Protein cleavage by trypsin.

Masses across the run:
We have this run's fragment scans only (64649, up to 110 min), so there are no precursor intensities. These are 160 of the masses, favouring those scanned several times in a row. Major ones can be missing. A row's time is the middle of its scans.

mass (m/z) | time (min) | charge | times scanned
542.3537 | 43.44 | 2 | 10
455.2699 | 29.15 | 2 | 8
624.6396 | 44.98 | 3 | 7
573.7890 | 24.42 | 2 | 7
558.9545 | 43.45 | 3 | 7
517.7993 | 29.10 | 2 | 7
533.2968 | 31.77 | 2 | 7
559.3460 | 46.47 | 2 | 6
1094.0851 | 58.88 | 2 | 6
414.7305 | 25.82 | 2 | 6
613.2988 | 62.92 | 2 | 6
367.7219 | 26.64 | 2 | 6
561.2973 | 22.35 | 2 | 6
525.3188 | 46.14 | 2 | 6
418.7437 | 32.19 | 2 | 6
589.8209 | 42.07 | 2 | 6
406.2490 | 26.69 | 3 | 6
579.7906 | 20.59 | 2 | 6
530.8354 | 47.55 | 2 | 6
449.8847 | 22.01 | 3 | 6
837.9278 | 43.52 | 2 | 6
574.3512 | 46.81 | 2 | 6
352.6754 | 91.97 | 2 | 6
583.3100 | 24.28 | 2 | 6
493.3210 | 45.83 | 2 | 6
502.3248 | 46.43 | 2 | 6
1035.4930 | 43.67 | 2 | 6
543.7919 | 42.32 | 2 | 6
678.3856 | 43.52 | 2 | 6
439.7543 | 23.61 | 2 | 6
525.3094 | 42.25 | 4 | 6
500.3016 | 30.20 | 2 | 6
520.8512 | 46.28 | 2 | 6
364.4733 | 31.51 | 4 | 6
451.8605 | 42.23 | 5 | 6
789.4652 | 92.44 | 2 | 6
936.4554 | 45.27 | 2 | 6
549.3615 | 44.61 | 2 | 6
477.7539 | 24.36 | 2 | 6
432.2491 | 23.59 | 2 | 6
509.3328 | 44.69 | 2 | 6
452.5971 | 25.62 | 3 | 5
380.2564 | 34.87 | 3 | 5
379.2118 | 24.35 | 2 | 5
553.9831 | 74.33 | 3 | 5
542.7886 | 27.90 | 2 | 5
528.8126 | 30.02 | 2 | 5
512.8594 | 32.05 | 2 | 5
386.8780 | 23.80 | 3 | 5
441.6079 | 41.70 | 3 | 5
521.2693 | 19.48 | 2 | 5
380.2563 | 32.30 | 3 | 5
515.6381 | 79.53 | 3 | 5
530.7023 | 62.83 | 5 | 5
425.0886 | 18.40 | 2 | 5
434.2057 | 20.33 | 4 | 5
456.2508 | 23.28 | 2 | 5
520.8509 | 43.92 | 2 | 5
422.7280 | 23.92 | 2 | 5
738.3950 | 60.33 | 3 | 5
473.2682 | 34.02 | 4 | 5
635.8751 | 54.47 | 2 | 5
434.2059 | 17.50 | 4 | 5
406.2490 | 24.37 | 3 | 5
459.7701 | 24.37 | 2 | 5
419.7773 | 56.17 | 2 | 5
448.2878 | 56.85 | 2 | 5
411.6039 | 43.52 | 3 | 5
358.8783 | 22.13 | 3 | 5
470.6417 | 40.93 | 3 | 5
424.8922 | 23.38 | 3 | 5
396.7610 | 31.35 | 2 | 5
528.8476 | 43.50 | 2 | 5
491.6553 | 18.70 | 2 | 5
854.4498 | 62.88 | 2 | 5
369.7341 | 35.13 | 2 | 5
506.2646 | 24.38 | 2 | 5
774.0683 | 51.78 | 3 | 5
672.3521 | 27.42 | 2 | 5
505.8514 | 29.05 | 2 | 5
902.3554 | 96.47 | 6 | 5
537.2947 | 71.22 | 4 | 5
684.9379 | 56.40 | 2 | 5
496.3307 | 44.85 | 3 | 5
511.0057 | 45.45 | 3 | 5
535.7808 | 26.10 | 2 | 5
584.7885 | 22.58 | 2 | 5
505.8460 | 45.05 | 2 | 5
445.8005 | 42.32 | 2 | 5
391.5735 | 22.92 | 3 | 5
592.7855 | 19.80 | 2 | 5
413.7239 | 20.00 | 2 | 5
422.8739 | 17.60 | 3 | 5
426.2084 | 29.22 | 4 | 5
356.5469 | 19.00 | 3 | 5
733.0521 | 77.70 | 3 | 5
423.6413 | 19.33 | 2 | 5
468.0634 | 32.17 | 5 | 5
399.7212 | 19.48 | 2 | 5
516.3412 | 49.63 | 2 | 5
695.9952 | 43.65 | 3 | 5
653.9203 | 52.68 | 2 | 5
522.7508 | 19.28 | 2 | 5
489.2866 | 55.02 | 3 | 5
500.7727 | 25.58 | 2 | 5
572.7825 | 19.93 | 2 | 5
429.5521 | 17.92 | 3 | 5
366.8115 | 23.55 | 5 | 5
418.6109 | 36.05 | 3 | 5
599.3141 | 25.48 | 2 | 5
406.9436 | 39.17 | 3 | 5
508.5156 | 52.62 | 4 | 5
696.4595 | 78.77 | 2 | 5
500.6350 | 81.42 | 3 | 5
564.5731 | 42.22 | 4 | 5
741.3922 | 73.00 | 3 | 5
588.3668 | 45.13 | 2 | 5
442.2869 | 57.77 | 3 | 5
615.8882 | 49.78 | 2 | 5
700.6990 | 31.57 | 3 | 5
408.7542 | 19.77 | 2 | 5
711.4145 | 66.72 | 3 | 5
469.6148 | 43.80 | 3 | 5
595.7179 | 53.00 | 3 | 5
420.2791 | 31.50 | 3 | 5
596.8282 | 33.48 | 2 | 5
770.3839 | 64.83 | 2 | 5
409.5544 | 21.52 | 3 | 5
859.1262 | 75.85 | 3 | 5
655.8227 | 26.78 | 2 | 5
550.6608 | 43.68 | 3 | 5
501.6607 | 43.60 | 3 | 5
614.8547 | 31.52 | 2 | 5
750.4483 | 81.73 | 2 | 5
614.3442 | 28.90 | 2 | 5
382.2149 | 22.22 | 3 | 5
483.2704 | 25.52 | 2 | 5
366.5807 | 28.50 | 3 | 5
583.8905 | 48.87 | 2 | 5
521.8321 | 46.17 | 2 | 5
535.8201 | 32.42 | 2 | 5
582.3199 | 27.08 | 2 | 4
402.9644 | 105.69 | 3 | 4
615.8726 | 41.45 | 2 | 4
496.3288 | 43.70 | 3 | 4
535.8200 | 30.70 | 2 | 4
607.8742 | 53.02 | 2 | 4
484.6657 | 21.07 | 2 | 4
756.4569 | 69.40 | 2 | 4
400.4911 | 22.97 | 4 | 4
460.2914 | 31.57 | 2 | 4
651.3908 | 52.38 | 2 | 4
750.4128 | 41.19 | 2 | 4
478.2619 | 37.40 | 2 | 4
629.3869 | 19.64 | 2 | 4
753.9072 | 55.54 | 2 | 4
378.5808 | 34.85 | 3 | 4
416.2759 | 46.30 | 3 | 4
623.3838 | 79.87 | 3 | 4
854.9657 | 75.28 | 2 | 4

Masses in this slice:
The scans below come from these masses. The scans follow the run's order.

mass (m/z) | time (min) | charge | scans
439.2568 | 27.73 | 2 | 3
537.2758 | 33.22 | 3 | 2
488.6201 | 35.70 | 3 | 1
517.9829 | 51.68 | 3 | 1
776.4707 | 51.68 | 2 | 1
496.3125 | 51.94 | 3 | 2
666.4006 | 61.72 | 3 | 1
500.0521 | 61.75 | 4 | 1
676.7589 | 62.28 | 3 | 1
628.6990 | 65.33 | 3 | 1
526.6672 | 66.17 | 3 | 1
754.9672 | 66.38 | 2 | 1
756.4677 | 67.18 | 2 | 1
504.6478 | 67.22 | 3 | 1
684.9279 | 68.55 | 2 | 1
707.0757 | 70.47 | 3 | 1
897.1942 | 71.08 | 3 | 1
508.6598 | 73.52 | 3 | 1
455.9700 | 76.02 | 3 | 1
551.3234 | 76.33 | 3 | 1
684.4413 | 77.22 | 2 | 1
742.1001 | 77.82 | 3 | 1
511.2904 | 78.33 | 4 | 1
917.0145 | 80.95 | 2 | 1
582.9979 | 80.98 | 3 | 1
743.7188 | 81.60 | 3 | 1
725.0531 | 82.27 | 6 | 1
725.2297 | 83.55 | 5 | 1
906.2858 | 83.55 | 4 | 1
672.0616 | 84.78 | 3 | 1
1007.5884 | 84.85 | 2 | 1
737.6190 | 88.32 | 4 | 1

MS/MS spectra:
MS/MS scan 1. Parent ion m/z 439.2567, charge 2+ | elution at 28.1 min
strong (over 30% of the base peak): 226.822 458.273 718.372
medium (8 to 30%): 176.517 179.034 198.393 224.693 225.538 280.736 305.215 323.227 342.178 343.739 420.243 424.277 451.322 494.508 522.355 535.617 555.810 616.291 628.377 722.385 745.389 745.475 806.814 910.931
Peptide: none found

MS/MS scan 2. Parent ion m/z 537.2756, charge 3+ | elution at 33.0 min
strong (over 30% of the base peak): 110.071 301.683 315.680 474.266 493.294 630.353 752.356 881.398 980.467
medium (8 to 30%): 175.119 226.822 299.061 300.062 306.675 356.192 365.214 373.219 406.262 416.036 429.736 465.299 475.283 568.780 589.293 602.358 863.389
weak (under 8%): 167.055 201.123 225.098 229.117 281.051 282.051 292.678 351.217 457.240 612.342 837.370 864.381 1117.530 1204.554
Peptide: (tmtpro)-TSHVEYDTPTR
P(correct): 0.99
Interpreted peaks:
mz,ion
110.071,imm. H
175.119,y1
201.123,int(VE-CO)
225.098,int(SH)
229.117,int(VE)
306.675,b3-H2O++
315.680,b3++
356.192,y3-NH3
365.214,b4++
373.219,y3
406.262,b1
429.736,b5++
457.240,y4-NH3
465.299,a2
474.266,y4
475.283,b2-H2O
493.294,b2
568.780,b7++
589.293,y5
602.358,a3
612.342,b3-H2O
630.353,b3
752.356,y6
863.389,y7-H2O
881.398,y7
980.467,y8
1117.530,y9
1204.554,y10

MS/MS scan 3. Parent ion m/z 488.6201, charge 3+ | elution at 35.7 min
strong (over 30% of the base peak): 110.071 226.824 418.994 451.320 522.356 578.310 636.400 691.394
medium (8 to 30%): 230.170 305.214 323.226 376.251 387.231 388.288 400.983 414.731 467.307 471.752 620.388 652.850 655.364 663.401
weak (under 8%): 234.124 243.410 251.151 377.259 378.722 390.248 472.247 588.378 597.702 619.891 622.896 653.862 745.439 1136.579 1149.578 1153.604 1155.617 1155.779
Peptide: (tmtpro)-ASDLHNAK(tmtpro)
P(correct): 0.99
Interpreted peaks:
mz,ion
110.071,imm. H
251.151,int(LH)
305.214,intact tag
376.251,b1
378.722,y4-NH3++
387.231,y4++
414.731,b5++
451.320,y1
471.752,b6++
522.356,y2
578.310,b3
636.400,y3
663.401,a4
691.394,b4

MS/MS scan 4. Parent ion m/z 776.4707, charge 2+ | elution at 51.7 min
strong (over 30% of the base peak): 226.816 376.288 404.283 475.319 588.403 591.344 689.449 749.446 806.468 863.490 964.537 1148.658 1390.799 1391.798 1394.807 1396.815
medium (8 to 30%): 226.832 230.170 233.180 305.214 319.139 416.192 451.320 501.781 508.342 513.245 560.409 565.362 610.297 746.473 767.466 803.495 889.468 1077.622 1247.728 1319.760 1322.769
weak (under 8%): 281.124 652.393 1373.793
Peptide: (tmtpro)-VAITGGPSGGK(tmtpro)
P(correct): 0.99
Interpreted peaks:
mz,ion
305.214,intact tag
376.288,a1
404.283,b1
451.320,y1
475.319,b2
508.342,y2
560.409,a3
565.362,y3
588.403,b3
652.393,y4
689.449,b4
746.473,b5
749.446,y5
767.466,precursor-H2O++
803.495,b6
806.468,y6
863.490,y7
964.537,y8
1077.622,y9
1148.658,y10
Looks chimeric with: (tmtpro)-ASQPSNIASQAEETPPPHY [z=3] - y2 319.139, y3 416.192, y4 513.245, b3 591.344, y5 610.297, b6 889.468

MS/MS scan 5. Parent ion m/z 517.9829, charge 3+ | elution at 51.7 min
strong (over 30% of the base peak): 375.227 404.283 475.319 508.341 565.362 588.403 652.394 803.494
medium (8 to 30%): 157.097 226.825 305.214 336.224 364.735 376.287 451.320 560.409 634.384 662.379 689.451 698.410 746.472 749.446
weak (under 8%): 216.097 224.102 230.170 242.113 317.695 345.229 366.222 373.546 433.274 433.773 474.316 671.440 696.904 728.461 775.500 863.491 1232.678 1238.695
The same neutral mass as scan 4, in a different charge state and at about the same time. Recurring here: that scan's b5, b6, y1, y2, y3, y4, y5 and y7.
Peptide: (tmtpro)-VAITGGPSGGK(tmtpro)
P(correct): 0.99
Interpreted peaks:
mz,ion
216.097,int(TGG)
224.102,int(GPS-H2O)
242.113,int(GPS)
305.214,intact tag
317.695,y4-H2O++
366.222,y5-H2O++
375.227,y5++
376.287,a1
404.283,b1
451.320,y1
475.319,b2
508.341,y2
560.409,a3
565.362,y3
588.403,b3
634.384,y4-H2O
652.394,y4
671.440,b4-H2O
689.451,b4
728.461,b5-H2O
746.472,b5
749.446,y5
775.500,a6
803.494,b6
863.491,y7

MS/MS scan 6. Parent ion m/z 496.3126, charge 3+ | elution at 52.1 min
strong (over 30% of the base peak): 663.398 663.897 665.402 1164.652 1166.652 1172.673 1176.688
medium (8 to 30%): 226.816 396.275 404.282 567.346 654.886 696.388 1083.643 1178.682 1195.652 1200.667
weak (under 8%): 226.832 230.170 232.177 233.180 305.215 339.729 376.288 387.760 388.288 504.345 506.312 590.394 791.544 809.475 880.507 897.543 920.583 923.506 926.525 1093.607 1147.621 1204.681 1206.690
Peptide: (tmtpro)-VYEIAK(tmtpro)R
P(correct): 0.99
Interpreted peaks:
mz,ion
305.215,intact tag
339.729,y3++
376.288,a1
387.760,y4-NH3++
396.275,y4++
404.282,b1
567.346,b2
590.394,y2-NH3
696.388,b3
791.544,y4
809.475,b4
880.507,b5
920.583,y5
1083.643,y6

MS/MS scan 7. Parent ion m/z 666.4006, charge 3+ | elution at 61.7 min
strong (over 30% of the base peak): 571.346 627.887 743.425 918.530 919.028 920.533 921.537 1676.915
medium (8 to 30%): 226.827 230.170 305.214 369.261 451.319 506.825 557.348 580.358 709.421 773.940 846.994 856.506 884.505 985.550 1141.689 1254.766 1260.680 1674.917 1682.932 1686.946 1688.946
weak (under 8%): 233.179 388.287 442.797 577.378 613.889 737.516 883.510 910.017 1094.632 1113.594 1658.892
Peptide: (tmtpro)-K(tmtpro)FQEIYEK(tmtpro)
P(correct): 0.99
Interpreted peaks:
mz,ion
305.214,intact tag
369.261,b1++
442.797,b2++
451.319,y1
506.825,b3++
571.346,b4++
580.358,y2
627.887,b5++
709.421,b6++
737.516,b1
743.425,y3
773.940,b7++
856.506,y4
985.550,y5
1141.689,b4
1254.766,b5
1260.680,y7

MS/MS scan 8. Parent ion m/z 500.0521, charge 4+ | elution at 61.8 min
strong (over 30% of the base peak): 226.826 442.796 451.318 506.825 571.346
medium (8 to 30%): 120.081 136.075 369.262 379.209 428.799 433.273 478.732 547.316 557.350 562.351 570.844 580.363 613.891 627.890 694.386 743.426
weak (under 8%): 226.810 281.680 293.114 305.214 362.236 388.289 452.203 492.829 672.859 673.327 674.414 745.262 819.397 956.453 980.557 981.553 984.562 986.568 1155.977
The same neutral mass as scan 7, at another charge and at about the same time. Shared peaks include scan 7's b1++, b2++, b3++, b4++, b5++, y1, y2 and y3.
Peptide: (tmtpro)-K(tmtpro)FQEIYEK(tmtpro)
P(correct): 0.99
Interpreted peaks:
mz,ion
120.081,imm. F
136.075,imm. Y
281.680,y2-H2O++
293.114,int(YE)
305.214,intact tag
369.262,b1++
442.796,b2++
451.318,y1
506.825,b3++
562.351,y2-H2O
571.346,b4++
580.363,y2
627.890,b5++
743.426,y3

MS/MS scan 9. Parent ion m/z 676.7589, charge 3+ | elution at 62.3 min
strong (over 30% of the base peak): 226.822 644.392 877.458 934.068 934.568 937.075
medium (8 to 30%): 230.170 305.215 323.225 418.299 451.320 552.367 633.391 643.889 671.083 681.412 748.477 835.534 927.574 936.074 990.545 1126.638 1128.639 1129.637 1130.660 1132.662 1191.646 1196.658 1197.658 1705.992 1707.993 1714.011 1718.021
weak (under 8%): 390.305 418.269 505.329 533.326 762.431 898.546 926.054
Peptide: (tmtpro)-LDK(tmtpro)LDK(tmtpro)LDR
P(correct): 0.65
Interpreted peaks:
mz,ion
305.215,intact tag
390.305,a1
418.269,y4++
418.299,b1
505.329,a2
533.326,b2
671.083,precursor-NH3+++
748.477,y7++
835.534,y4
927.574,b8++
Looks chimeric with: (tmtpro)-SIQEDLEQTETK(tmtpro) [z=3] - y1 451.320, y2 552.367, b3 633.391, y3 681.412, b4 762.431, b5 877.458, b6 990.545

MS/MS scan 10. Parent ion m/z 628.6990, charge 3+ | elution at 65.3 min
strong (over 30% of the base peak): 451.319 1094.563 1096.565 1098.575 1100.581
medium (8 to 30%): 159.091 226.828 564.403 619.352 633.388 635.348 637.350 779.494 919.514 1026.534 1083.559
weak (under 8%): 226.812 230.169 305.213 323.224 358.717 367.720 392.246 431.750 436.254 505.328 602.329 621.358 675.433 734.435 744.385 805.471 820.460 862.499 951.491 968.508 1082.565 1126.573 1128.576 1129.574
Peptide: (tmtpro)-SIQTAGGWSQIK(tmtpro)
P(correct): 0.99
Interpreted peaks:
mz,ion
159.091,imm. W
305.213,intact tag
392.246,b1
451.319,y1
505.328,b2
564.403,y2
633.388,b3
675.433,y3-NH3
734.435,b4
779.494,y4
805.471,b5
862.499,b6
919.514,b7

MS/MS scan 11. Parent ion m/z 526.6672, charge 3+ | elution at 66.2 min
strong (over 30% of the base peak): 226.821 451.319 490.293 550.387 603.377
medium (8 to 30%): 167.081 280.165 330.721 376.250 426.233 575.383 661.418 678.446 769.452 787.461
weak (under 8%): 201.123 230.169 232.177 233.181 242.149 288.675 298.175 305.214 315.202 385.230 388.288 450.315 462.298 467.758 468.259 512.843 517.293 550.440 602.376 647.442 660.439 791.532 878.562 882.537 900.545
Peptide: (tmtpro)-ANIPSLQVK(tmtpro)
P(correct): 0.99
Interpreted peaks:
mz,ion
201.123,int(SL)
242.149,int(LQ)
280.165,int(IPS-H2O)
298.175,int(IPS)
305.214,intact tag
376.250,b1
426.233,int(PSLQ)
451.319,y1
462.298,a2
490.293,b2
550.387,y2
575.383,a3
603.377,b3
660.439,y3-H2O
661.418,y3-NH3
678.446,y3
769.452,b5-H2O
787.461,b5
791.532,y4
878.562,y5
882.537,b6-H2O
900.545,b6

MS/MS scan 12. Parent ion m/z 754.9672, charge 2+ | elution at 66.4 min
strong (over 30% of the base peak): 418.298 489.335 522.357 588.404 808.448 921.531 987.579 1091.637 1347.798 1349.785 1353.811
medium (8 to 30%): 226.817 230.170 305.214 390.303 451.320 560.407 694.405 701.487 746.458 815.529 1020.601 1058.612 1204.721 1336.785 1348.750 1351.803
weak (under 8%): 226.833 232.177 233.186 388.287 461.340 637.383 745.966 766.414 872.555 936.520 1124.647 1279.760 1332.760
Peptide: (tmtpro)-LAVLNGDAK(tmtpro)
P(correct): 0.99
Interpreted peaks:
mz,ion
305.214,intact tag
390.303,a1
418.298,b1
451.320,y1
461.340,a2
489.335,b2
522.357,y2
560.407,a3
588.404,b3
637.383,y3
694.405,y4
701.487,b4
745.966,precursor-H2O++
746.458,precursor-NH3++
808.448,y5
815.529,b5
872.555,b6
921.531,y6
987.579,b7
1020.601,y7
1058.612,b8
1091.637,y8

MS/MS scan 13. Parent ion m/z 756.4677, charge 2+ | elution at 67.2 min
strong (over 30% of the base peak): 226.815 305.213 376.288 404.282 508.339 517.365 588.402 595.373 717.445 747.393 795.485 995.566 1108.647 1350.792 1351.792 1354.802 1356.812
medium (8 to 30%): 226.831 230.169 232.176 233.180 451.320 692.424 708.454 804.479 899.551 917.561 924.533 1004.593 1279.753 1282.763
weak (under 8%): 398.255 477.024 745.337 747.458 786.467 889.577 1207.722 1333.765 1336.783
Peptide: (tmtpro)-VLAESLSGK(tmtpro)
P(correct): 0.99
Interpreted peaks:
mz,ion
305.213,intact tag
376.288,a1
404.282,b1
451.320,y1
508.339,y2
517.365,b2
588.402,b3
595.373,y3
708.454,y4
717.445,b4
747.458,precursor-H2O++
786.467,b5-H2O
795.485,y5
804.479,b5
899.551,b6-H2O
917.561,b6
924.533,y6
995.566,y7
1004.593,b7
1108.647,y8

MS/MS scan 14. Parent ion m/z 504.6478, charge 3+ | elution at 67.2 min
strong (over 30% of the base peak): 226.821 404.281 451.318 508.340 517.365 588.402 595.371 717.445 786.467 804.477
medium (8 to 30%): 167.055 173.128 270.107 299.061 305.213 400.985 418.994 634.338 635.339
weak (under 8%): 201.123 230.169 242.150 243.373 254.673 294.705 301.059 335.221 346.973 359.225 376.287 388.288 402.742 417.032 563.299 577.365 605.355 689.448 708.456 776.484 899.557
Same neutral mass as scan 13, in a different charge state and at about the same time. Shared peaks include scan 13's b2, b3, b4, b5, y1, y2, y3 and y4.
Peptide: (tmtpro)-VLAESLSGK(tmtpro)
P(correct): 0.99
Interpreted peaks:
mz,ion
173.128,int(SL-CO)
201.123,int(SL)
254.673,y2++
305.213,intact tag
376.287,a1
404.281,b1
451.318,y1
508.340,y2
517.365,b2
577.365,y3-H2O
588.402,b3
595.371,y3
689.448,a4
708.456,y4
717.445,b4
776.484,a5
786.467,b5-H2O
804.477,b5
899.557,b6-H2O

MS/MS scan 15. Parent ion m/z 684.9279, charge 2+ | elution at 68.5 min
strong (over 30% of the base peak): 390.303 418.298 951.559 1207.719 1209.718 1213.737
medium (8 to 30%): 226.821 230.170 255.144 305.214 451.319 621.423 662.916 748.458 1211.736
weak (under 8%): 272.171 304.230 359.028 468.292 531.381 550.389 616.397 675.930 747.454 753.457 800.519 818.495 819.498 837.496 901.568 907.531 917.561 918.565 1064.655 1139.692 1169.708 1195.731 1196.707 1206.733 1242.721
Peptide: (tmtpro)-IPTIATPVPR
P(correct): 0.99
Interpreted peaks:
mz,ion
255.144,y2-NH3
272.171,y2
305.214,intact tag
390.303,a1
418.298,b1
468.292,y4
616.397,b3
753.457,y7
800.519,b5
901.568,b6
951.559,y9
Looks chimeric with: (tmtpro)-LLTDAVK(tmtpro) [z=2] - y1 451.319, b2 531.381, y2 550.389, y3 621.423, b4 747.454, b5 818.495, y5 837.496, b6 917.561

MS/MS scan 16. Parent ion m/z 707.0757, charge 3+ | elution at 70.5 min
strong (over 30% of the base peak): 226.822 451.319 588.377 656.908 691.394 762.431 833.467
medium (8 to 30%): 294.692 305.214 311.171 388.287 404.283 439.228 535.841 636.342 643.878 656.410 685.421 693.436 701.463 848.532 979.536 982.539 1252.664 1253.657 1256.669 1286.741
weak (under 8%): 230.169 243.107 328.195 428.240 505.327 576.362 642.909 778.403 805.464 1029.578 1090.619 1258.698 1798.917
Peptide: (tmtpro)-VTADAAPVNQFLHK(tmtpro)
P(correct): 0.99
Interpreted peaks:
mz,ion
243.107,int(NQ)
294.692,y2++
305.214,intact tag
311.171,int(PVN)
404.283,b1
439.228,int(PVNQ)
451.319,y1
505.327,b2
576.362,b3
588.377,y2
643.878,y8++
691.394,b4
701.463,y3
762.431,b5
833.467,b6
848.532,y4
1029.578,b8
1090.619,y6
1253.657,b10-H2O
1286.741,y8

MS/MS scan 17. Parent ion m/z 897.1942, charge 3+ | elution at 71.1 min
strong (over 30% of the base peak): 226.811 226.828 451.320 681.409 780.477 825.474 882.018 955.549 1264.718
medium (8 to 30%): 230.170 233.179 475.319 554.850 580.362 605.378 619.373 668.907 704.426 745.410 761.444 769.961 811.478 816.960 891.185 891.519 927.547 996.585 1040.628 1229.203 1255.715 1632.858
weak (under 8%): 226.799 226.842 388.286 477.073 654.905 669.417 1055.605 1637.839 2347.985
Peptide: (tmtpro)-GLSNK(tmtpro)EVANQLFVTEK(tmtpro)
P(correct): 0.99
Interpreted peaks:
mz,ion
451.320,y1
475.319,b2
554.850,b5++
580.362,y2
619.373,b6++
668.907,b7++
681.409,y3
704.426,b8++
761.444,b9++
780.477,y4
816.960,b10-NH3++
825.474,b10++
882.018,b11++
891.185,precursor-H2O+++
891.519,precursor-NH3+++
927.547,y5
955.549,b12++
1040.628,y6
1055.605,b14++
1264.718,y8-H2O

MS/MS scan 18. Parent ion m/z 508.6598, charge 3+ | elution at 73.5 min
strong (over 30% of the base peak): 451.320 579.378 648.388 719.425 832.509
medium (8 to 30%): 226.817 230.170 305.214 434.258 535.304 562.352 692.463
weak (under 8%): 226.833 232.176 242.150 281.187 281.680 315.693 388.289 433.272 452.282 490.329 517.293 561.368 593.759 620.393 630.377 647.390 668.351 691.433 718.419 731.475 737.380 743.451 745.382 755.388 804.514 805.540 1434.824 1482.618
Peptide: (tmtpro)-ETLALLQK(tmtpro)
P(correct): 0.99
Interpreted peaks:
mz,ion
242.150,int(LQ)
281.680,y2-NH3++
305.214,intact tag
434.258,b1
451.320,y1
517.293,b2-H2O
535.304,b2
561.368,y2-H2O
562.352,y2-NH3
579.378,y2
620.393,a3
630.377,b3-H2O
648.388,b3
691.433,a4
692.463,y3
719.425,b4
804.514,a5
805.540,y4
832.509,b5

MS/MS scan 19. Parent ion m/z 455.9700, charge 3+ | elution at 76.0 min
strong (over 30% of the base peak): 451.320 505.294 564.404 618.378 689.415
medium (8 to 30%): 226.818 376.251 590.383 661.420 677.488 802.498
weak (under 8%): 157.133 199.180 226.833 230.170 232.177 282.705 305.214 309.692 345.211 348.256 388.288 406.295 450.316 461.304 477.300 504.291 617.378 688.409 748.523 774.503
Peptide: (tmtpro)-AELALLK(tmtpro)
P(correct): 0.95
Interpreted peaks:
mz,ion
282.705,y2++
305.214,intact tag
348.256,a1
376.251,b1
451.320,y1
477.300,a2
505.294,b2
564.404,y2
590.383,a3
618.378,b3
661.420,a4
677.488,y3
689.415,b4
748.523,y4
774.503,a5
802.498,b5

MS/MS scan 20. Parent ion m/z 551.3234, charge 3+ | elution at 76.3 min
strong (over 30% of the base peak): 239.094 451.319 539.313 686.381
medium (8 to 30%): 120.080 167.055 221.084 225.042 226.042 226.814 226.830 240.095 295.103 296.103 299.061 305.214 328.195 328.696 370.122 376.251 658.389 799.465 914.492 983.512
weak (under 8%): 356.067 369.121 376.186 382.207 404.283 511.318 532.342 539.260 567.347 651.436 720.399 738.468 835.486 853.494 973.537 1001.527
Peptide: (tmtpro)-AYFLDSVTK(tmtpro)
P(correct): 0.99
Interpreted peaks:
mz,ion
120.080,imm. F
305.214,intact tag
376.186,int(FLD)
376.251,b1
451.319,y1
511.318,a2
539.313,b2
651.436,y3
658.389,a3
686.381,b3
738.468,y4
799.465,b4
835.486,y5-H2O
853.494,y5
914.492,b5
983.512,b6-H2O
1001.527,b6

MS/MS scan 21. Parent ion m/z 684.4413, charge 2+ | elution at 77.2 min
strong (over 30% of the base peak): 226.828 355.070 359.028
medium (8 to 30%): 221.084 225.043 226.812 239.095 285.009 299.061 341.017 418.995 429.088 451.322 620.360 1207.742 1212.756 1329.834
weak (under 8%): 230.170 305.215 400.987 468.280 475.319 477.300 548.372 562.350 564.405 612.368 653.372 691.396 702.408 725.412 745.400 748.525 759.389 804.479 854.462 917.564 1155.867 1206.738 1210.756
Peptide: (tmtpro)-DLSALLK(tmtpro)
P(correct): 0.20
Close rivals: (tmtpro)-SLDALLK(tmtpro) - 0.15; (tmtpro)-SIDAIIK(tmtpro) - 0.15; (tmtpro)-LGSEILK(tmtpro) - 0.10
Interpreted peaks under the best match:
mz,ion
305.215,intact tag
451.322,y1
564.405,y2
620.360,b3
691.396,b4
748.525,y4
804.479,b5
917.564,b6

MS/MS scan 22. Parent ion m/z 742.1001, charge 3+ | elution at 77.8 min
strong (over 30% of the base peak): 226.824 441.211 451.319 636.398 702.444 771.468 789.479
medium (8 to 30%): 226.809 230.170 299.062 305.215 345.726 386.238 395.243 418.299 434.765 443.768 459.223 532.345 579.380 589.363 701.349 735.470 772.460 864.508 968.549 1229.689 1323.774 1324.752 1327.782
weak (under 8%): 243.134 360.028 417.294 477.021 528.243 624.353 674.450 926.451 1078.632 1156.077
Peptide: (tmtpro)-LNGISPPYTIEVGQK(tmtpro)
P(correct): 0.99
Interpreted peaks:
mz,ion
243.134,int(IE)
305.215,intact tag
418.299,b1
451.319,y1
459.223,int(PPYT)
532.345,b2
579.380,y2
589.363,b3
636.398,y3
674.450,a4
701.349,int(PPYTIE)
702.444,b4
735.470,y4
771.468,b5-H2O
772.460,b5-NH3
789.479,b5
864.508,y5
1078.632,y7
1229.689,b9-H2O

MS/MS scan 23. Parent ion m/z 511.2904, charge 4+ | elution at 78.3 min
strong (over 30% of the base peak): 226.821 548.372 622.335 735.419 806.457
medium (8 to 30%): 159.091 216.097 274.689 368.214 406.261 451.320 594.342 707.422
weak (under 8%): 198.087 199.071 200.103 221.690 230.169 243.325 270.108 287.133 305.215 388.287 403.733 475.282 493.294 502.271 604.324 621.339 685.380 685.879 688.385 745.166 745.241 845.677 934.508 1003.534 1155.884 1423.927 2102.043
Peptide: (tmtpro)-TSELAQSLSSWPK(tmtpro)
P(correct): 0.99
Interpreted peaks:
mz,ion
159.091,imm. W
198.087,int(QS-H2O)
200.103,int(AQ)
216.097,int(QS)
274.689,y2++
287.133,int(AQS)
305.215,intact tag
406.261,b1
451.320,y1
475.282,b2-H2O
493.294,b2
548.372,y2
594.342,a3
604.324,b3-H2O
622.335,b3
707.422,a4
735.419,b4
806.457,b5
934.508,b6
1003.534,b7-H2O

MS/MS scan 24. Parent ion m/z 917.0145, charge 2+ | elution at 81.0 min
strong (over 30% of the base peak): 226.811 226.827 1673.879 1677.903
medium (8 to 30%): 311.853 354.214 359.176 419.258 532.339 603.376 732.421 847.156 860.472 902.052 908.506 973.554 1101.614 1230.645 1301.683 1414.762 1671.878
Peptide: (tmtpro)-NLAEQLGMSITPVR
P(correct): 0.90
Interpreted peaks:
mz,ion
354.214,y3-NH3
419.258,b1
532.339,b2
603.376,b3
732.421,b4
860.472,b5
908.506,precursor-NH3++
973.554,b6
1101.614,y10
1230.645,y11
1301.683,y12
1414.762,y13

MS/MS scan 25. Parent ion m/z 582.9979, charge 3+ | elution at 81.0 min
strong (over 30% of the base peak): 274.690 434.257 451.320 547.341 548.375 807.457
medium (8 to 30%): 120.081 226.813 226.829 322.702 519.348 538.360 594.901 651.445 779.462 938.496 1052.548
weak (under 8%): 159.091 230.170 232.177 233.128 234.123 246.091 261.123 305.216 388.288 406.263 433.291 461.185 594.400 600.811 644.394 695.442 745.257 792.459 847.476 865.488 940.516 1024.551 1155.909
Peptide: (tmtpro)-ELPYMNFPK(tmtpro)
P(correct): 0.99
Interpreted peaks:
mz,ion
120.081,imm. F
233.128,int(PY-CO)
246.091,int(MN)
261.123,int(PY)
274.690,y2++
305.216,intact tag
406.263,a1
434.257,b1
451.320,y1
519.348,a2
547.341,b2
548.375,y2
644.394,b3
695.442,y3
779.462,a4
792.459,y4-NH3
807.457,b4
938.496,b5
940.516,y5
1024.551,a6
1052.548,b6

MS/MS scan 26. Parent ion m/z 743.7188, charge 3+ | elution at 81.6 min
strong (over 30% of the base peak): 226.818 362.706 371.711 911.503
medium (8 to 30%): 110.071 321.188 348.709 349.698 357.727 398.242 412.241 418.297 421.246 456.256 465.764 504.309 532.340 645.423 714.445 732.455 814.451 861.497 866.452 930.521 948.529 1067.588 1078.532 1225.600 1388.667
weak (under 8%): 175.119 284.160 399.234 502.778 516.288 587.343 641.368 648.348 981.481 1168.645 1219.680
Peptide: (tmtpro)-AQHTVYFPDAFLTQMR
P(correct): 0.99
Interpreted peaks:
mz,ion
110.071,imm. H
175.119,y1
321.188,b3++
362.706,b4-H2O++
371.711,b4++
412.241,b5-H2O++
421.246,b5++
502.778,b6++
504.309,b2
641.368,b3
648.348,y5
866.452,y7
981.481,y8
1078.532,y9
1225.600,y10
1388.667,y11
Looks chimeric with: (tmtpro)-INLSESLTGVPGLQVQNR [z=3] - y4 516.288, b2 532.340, b3 645.423, b4 732.455, y7 814.451, b5 861.497, y8 911.503, b6 948.529, y10 1067.588, y11 1168.645, b9 1219.680

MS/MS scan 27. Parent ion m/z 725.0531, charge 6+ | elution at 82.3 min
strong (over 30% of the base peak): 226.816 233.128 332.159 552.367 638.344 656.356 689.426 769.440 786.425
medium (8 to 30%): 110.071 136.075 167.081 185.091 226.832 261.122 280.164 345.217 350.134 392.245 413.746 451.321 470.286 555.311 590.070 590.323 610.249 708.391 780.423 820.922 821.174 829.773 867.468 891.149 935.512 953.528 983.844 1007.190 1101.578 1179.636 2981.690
Peptide: (tmtpro)-SYTLPSLPYAYDALEPHFDK(tmtpro)QTMEIHHTK(tmtpro)
P(correct): 0.90
Interpreted peaks:
mz,ion
110.071,imm. H
136.075,imm. Y
167.081,int(PS-H2O)
185.091,int(PS)
233.128,int(PY-CO)
261.122,int(PY)
332.159,int(PYA)
345.217,y3++
350.134,int(AYD)
392.245,b1
413.746,y4++
451.321,y1
470.286,y5++
552.367,y2
555.311,b2
610.249,int(PYAYD)
638.344,b3-H2O
656.356,b3
689.426,y3
708.391,y12+++
769.440,b4
786.425,y14+++
935.512,b6-H2O
953.528,b6
1007.190,y20+++

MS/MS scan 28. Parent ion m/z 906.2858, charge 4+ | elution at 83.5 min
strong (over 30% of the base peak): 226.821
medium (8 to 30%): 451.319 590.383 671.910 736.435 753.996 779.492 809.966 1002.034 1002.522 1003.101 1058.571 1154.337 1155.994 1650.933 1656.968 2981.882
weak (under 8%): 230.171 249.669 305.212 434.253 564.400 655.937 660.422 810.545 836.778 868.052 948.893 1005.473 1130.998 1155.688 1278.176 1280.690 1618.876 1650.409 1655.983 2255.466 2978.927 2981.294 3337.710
Peptide: (tmtpro)-ELLSK(tmtpro)YEFPGDDIPVVK(tmtpro)GSALK(tmtpro)
P(correct): 0.99
Interpreted peaks:
mz,ion
305.212,intact tag
434.253,b1
451.319,y1
564.400,y2
590.383,b5++
655.937,y7++
660.422,b3
671.910,b6++
736.435,b7++
753.996,y9++
779.492,y5
809.966,b8++
810.545,y10++
868.052,y11++
1002.034,b12++
1058.571,b13++

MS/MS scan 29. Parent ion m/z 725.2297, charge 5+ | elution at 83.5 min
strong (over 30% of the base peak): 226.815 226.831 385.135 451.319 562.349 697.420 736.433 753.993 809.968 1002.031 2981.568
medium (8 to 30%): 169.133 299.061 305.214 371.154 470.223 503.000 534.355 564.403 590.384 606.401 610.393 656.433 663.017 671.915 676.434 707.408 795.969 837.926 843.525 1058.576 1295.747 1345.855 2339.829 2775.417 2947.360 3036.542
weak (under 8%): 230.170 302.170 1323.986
The same neutral mass as scan 28, in a different charge state and at about the same time. The peaks in common include that scan's b6++, b7++, b8++, b12++, b13++, y1, y2 and y9++.
Peptide: (tmtpro)-ELLSK(tmtpro)YEFPGDDIPVVK(tmtpro)GSALK(tmtpro)
P(correct): 0.90
Interpreted peaks:
mz,ion
305.214,intact tag
385.135,int(PGDD)
451.319,y1
503.000,y9+++
564.403,y2
590.384,b5++
606.401,y6++
671.915,b6++
676.434,int(VK(tmtpro)GS)
736.433,b7++
753.993,y9++
809.968,b8++
1002.031,b12++
1058.576,b13++

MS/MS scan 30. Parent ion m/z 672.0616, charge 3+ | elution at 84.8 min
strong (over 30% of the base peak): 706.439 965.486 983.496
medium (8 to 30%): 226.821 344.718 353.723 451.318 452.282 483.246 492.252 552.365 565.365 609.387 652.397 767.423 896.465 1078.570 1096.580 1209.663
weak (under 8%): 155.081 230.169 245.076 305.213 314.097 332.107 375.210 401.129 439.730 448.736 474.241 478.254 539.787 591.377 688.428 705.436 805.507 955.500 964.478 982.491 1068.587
Peptide: (tmtpro)-FLSDESLLVPGTK(tmtpro)
P(correct): 0.99
Interpreted peaks:
mz,ion
155.081,int(PG)
245.076,int(DE)
305.213,intact tag
314.097,int(SDE-H2O)
332.107,int(SDE)
344.718,y4-H2O++
353.723,y4++
451.318,y1
452.282,b1
552.365,y2
565.365,b2
591.377,y3-H2O
609.387,y3
652.397,b3
688.428,y4-H2O
706.439,y4
767.423,b4
805.507,y5
896.465,b5
955.500,a6
965.486,b6-H2O
983.496,b6
1068.587,a7
1078.570,b7-H2O
1096.580,b7
1209.663,b8

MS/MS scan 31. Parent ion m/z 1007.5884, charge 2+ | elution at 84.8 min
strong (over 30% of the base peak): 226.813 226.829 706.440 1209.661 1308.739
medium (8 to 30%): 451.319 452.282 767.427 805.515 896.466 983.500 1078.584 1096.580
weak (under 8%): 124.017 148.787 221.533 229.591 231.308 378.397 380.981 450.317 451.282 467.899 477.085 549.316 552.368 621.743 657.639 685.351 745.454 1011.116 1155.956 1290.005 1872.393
The same neutral mass as scan 30, in a different charge state and at about the same time. Shared peaks include scan 30's b5, b6, b7, b8, y1, y2, y4 and y5.
Peptide: (tmtpro)-FLSDESLLVPGTK(tmtpro)
P(correct): 0.99
Interpreted peaks:
mz,ion
451.282,y6-NH3++
451.319,y1
452.282,b1
552.368,y2
706.440,y4
767.427,b4
805.515,y5
896.466,b5
983.500,b6
1078.584,b7-H2O
1096.580,b7
1209.661,b8
1308.739,b9

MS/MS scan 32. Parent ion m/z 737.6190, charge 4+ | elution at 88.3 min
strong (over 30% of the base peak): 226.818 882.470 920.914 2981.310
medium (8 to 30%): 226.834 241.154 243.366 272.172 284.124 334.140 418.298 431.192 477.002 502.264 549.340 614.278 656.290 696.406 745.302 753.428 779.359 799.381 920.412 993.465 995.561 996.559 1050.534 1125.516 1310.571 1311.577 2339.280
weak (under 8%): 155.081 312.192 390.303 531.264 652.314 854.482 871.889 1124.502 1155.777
Peptide: (tmtpro)-IMFGEILPGEFVGEMGHFNHEPR
P(correct): 0.99
Interpreted peaks:
mz,ion
272.172,y2
284.124,int(PGE)
334.140,int(FGE)
390.303,a1
418.298,b1
431.192,int(PGEF)
549.340,b2
652.314,y5
696.406,b3
753.428,b4
799.381,y6
871.889,y15++
882.470,b5
920.412,y16++
993.465,y8
995.561,b6
996.559,b6 isotope
1124.502,y9
1310.571,y11

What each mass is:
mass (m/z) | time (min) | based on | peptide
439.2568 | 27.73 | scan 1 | unlabelled
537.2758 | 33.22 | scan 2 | (tmtpro)-TSHVEYDTPTR
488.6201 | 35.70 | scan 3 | (tmtpro)-ASDLHNAK(tmtpro)
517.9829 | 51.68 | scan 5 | (tmtpro)-VAITGGPSGGK(tmtpro)
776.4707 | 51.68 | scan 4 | (tmtpro)-VAITGGPSGGK(tmtpro)
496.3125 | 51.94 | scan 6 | (tmtpro)-VYEIAK(tmtpro)R
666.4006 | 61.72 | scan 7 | (tmtpro)-K(tmtpro)FQEIYEK(tmtpro)
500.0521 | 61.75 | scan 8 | (tmtpro)-K(tmtpro)FQEIYEK(tmtpro)
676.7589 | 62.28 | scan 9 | (tmtpro)-LDK(tmtpro)LDK(tmtpro)LDR (uncertain)
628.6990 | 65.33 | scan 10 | (tmtpro)-SIQTAGGWSQIK(tmtpro)
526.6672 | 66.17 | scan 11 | (tmtpro)-ANIPSLQVK(tmtpro)
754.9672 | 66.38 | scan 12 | (tmtpro)-LAVLNGDAK(tmtpro)
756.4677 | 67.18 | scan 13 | (tmtpro)-VLAESLSGK(tmtpro)
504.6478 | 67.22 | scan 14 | (tmtpro)-VLAESLSGK(tmtpro)
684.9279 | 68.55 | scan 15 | (tmtpro)-IPTIATPVPR
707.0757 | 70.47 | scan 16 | (tmtpro)-VTADAAPVNQFLHK(tmtpro)
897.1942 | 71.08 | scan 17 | (tmtpro)-GLSNK(tmtpro)EVANQLFVTEK(tmtpro)
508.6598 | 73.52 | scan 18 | (tmtpro)-ETLALLQK(tmtpro)
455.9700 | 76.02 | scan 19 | (tmtpro)-AELALLK(tmtpro)
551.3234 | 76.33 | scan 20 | (tmtpro)-AYFLDSVTK(tmtpro)
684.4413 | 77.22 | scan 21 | (tmtpro)-DLSALLK(tmtpro) (only a guess)
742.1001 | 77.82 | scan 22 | (tmtpro)-LNGISPPYTIEVGQK(tmtpro)
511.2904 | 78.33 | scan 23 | (tmtpro)-TSELAQSLSSWPK(tmtpro)
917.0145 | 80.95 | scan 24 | (tmtpro)-NLAEQLGMSITPVR
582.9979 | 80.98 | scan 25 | (tmtpro)-ELPYMNFPK(tmtpro)
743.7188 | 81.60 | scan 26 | (tmtpro)-AQHTVYFPDAFLTQMR
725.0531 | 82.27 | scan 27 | (tmtpro)-SYTLPSLPYAYDALEPHFDK(tmtpro)QTMEIHHTK(tmtpro)
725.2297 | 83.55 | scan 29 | (tmtpro)-ELLSK(tmtpro)YEFPGDDIPVVK(tmtpro)GSALK(tmtpro)
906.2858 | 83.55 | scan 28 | (tmtpro)-ELLSK(tmtpro)YEFPGDDIPVVK(tmtpro)GSALK(tmtpro)
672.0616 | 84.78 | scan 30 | (tmtpro)-FLSDESLLVPGTK(tmtpro)
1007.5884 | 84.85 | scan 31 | (tmtpro)-FLSDESLLVPGTK(tmtpro)
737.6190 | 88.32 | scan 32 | (tmtpro)-IMFGEILPGEFVGEMGHFNHEPR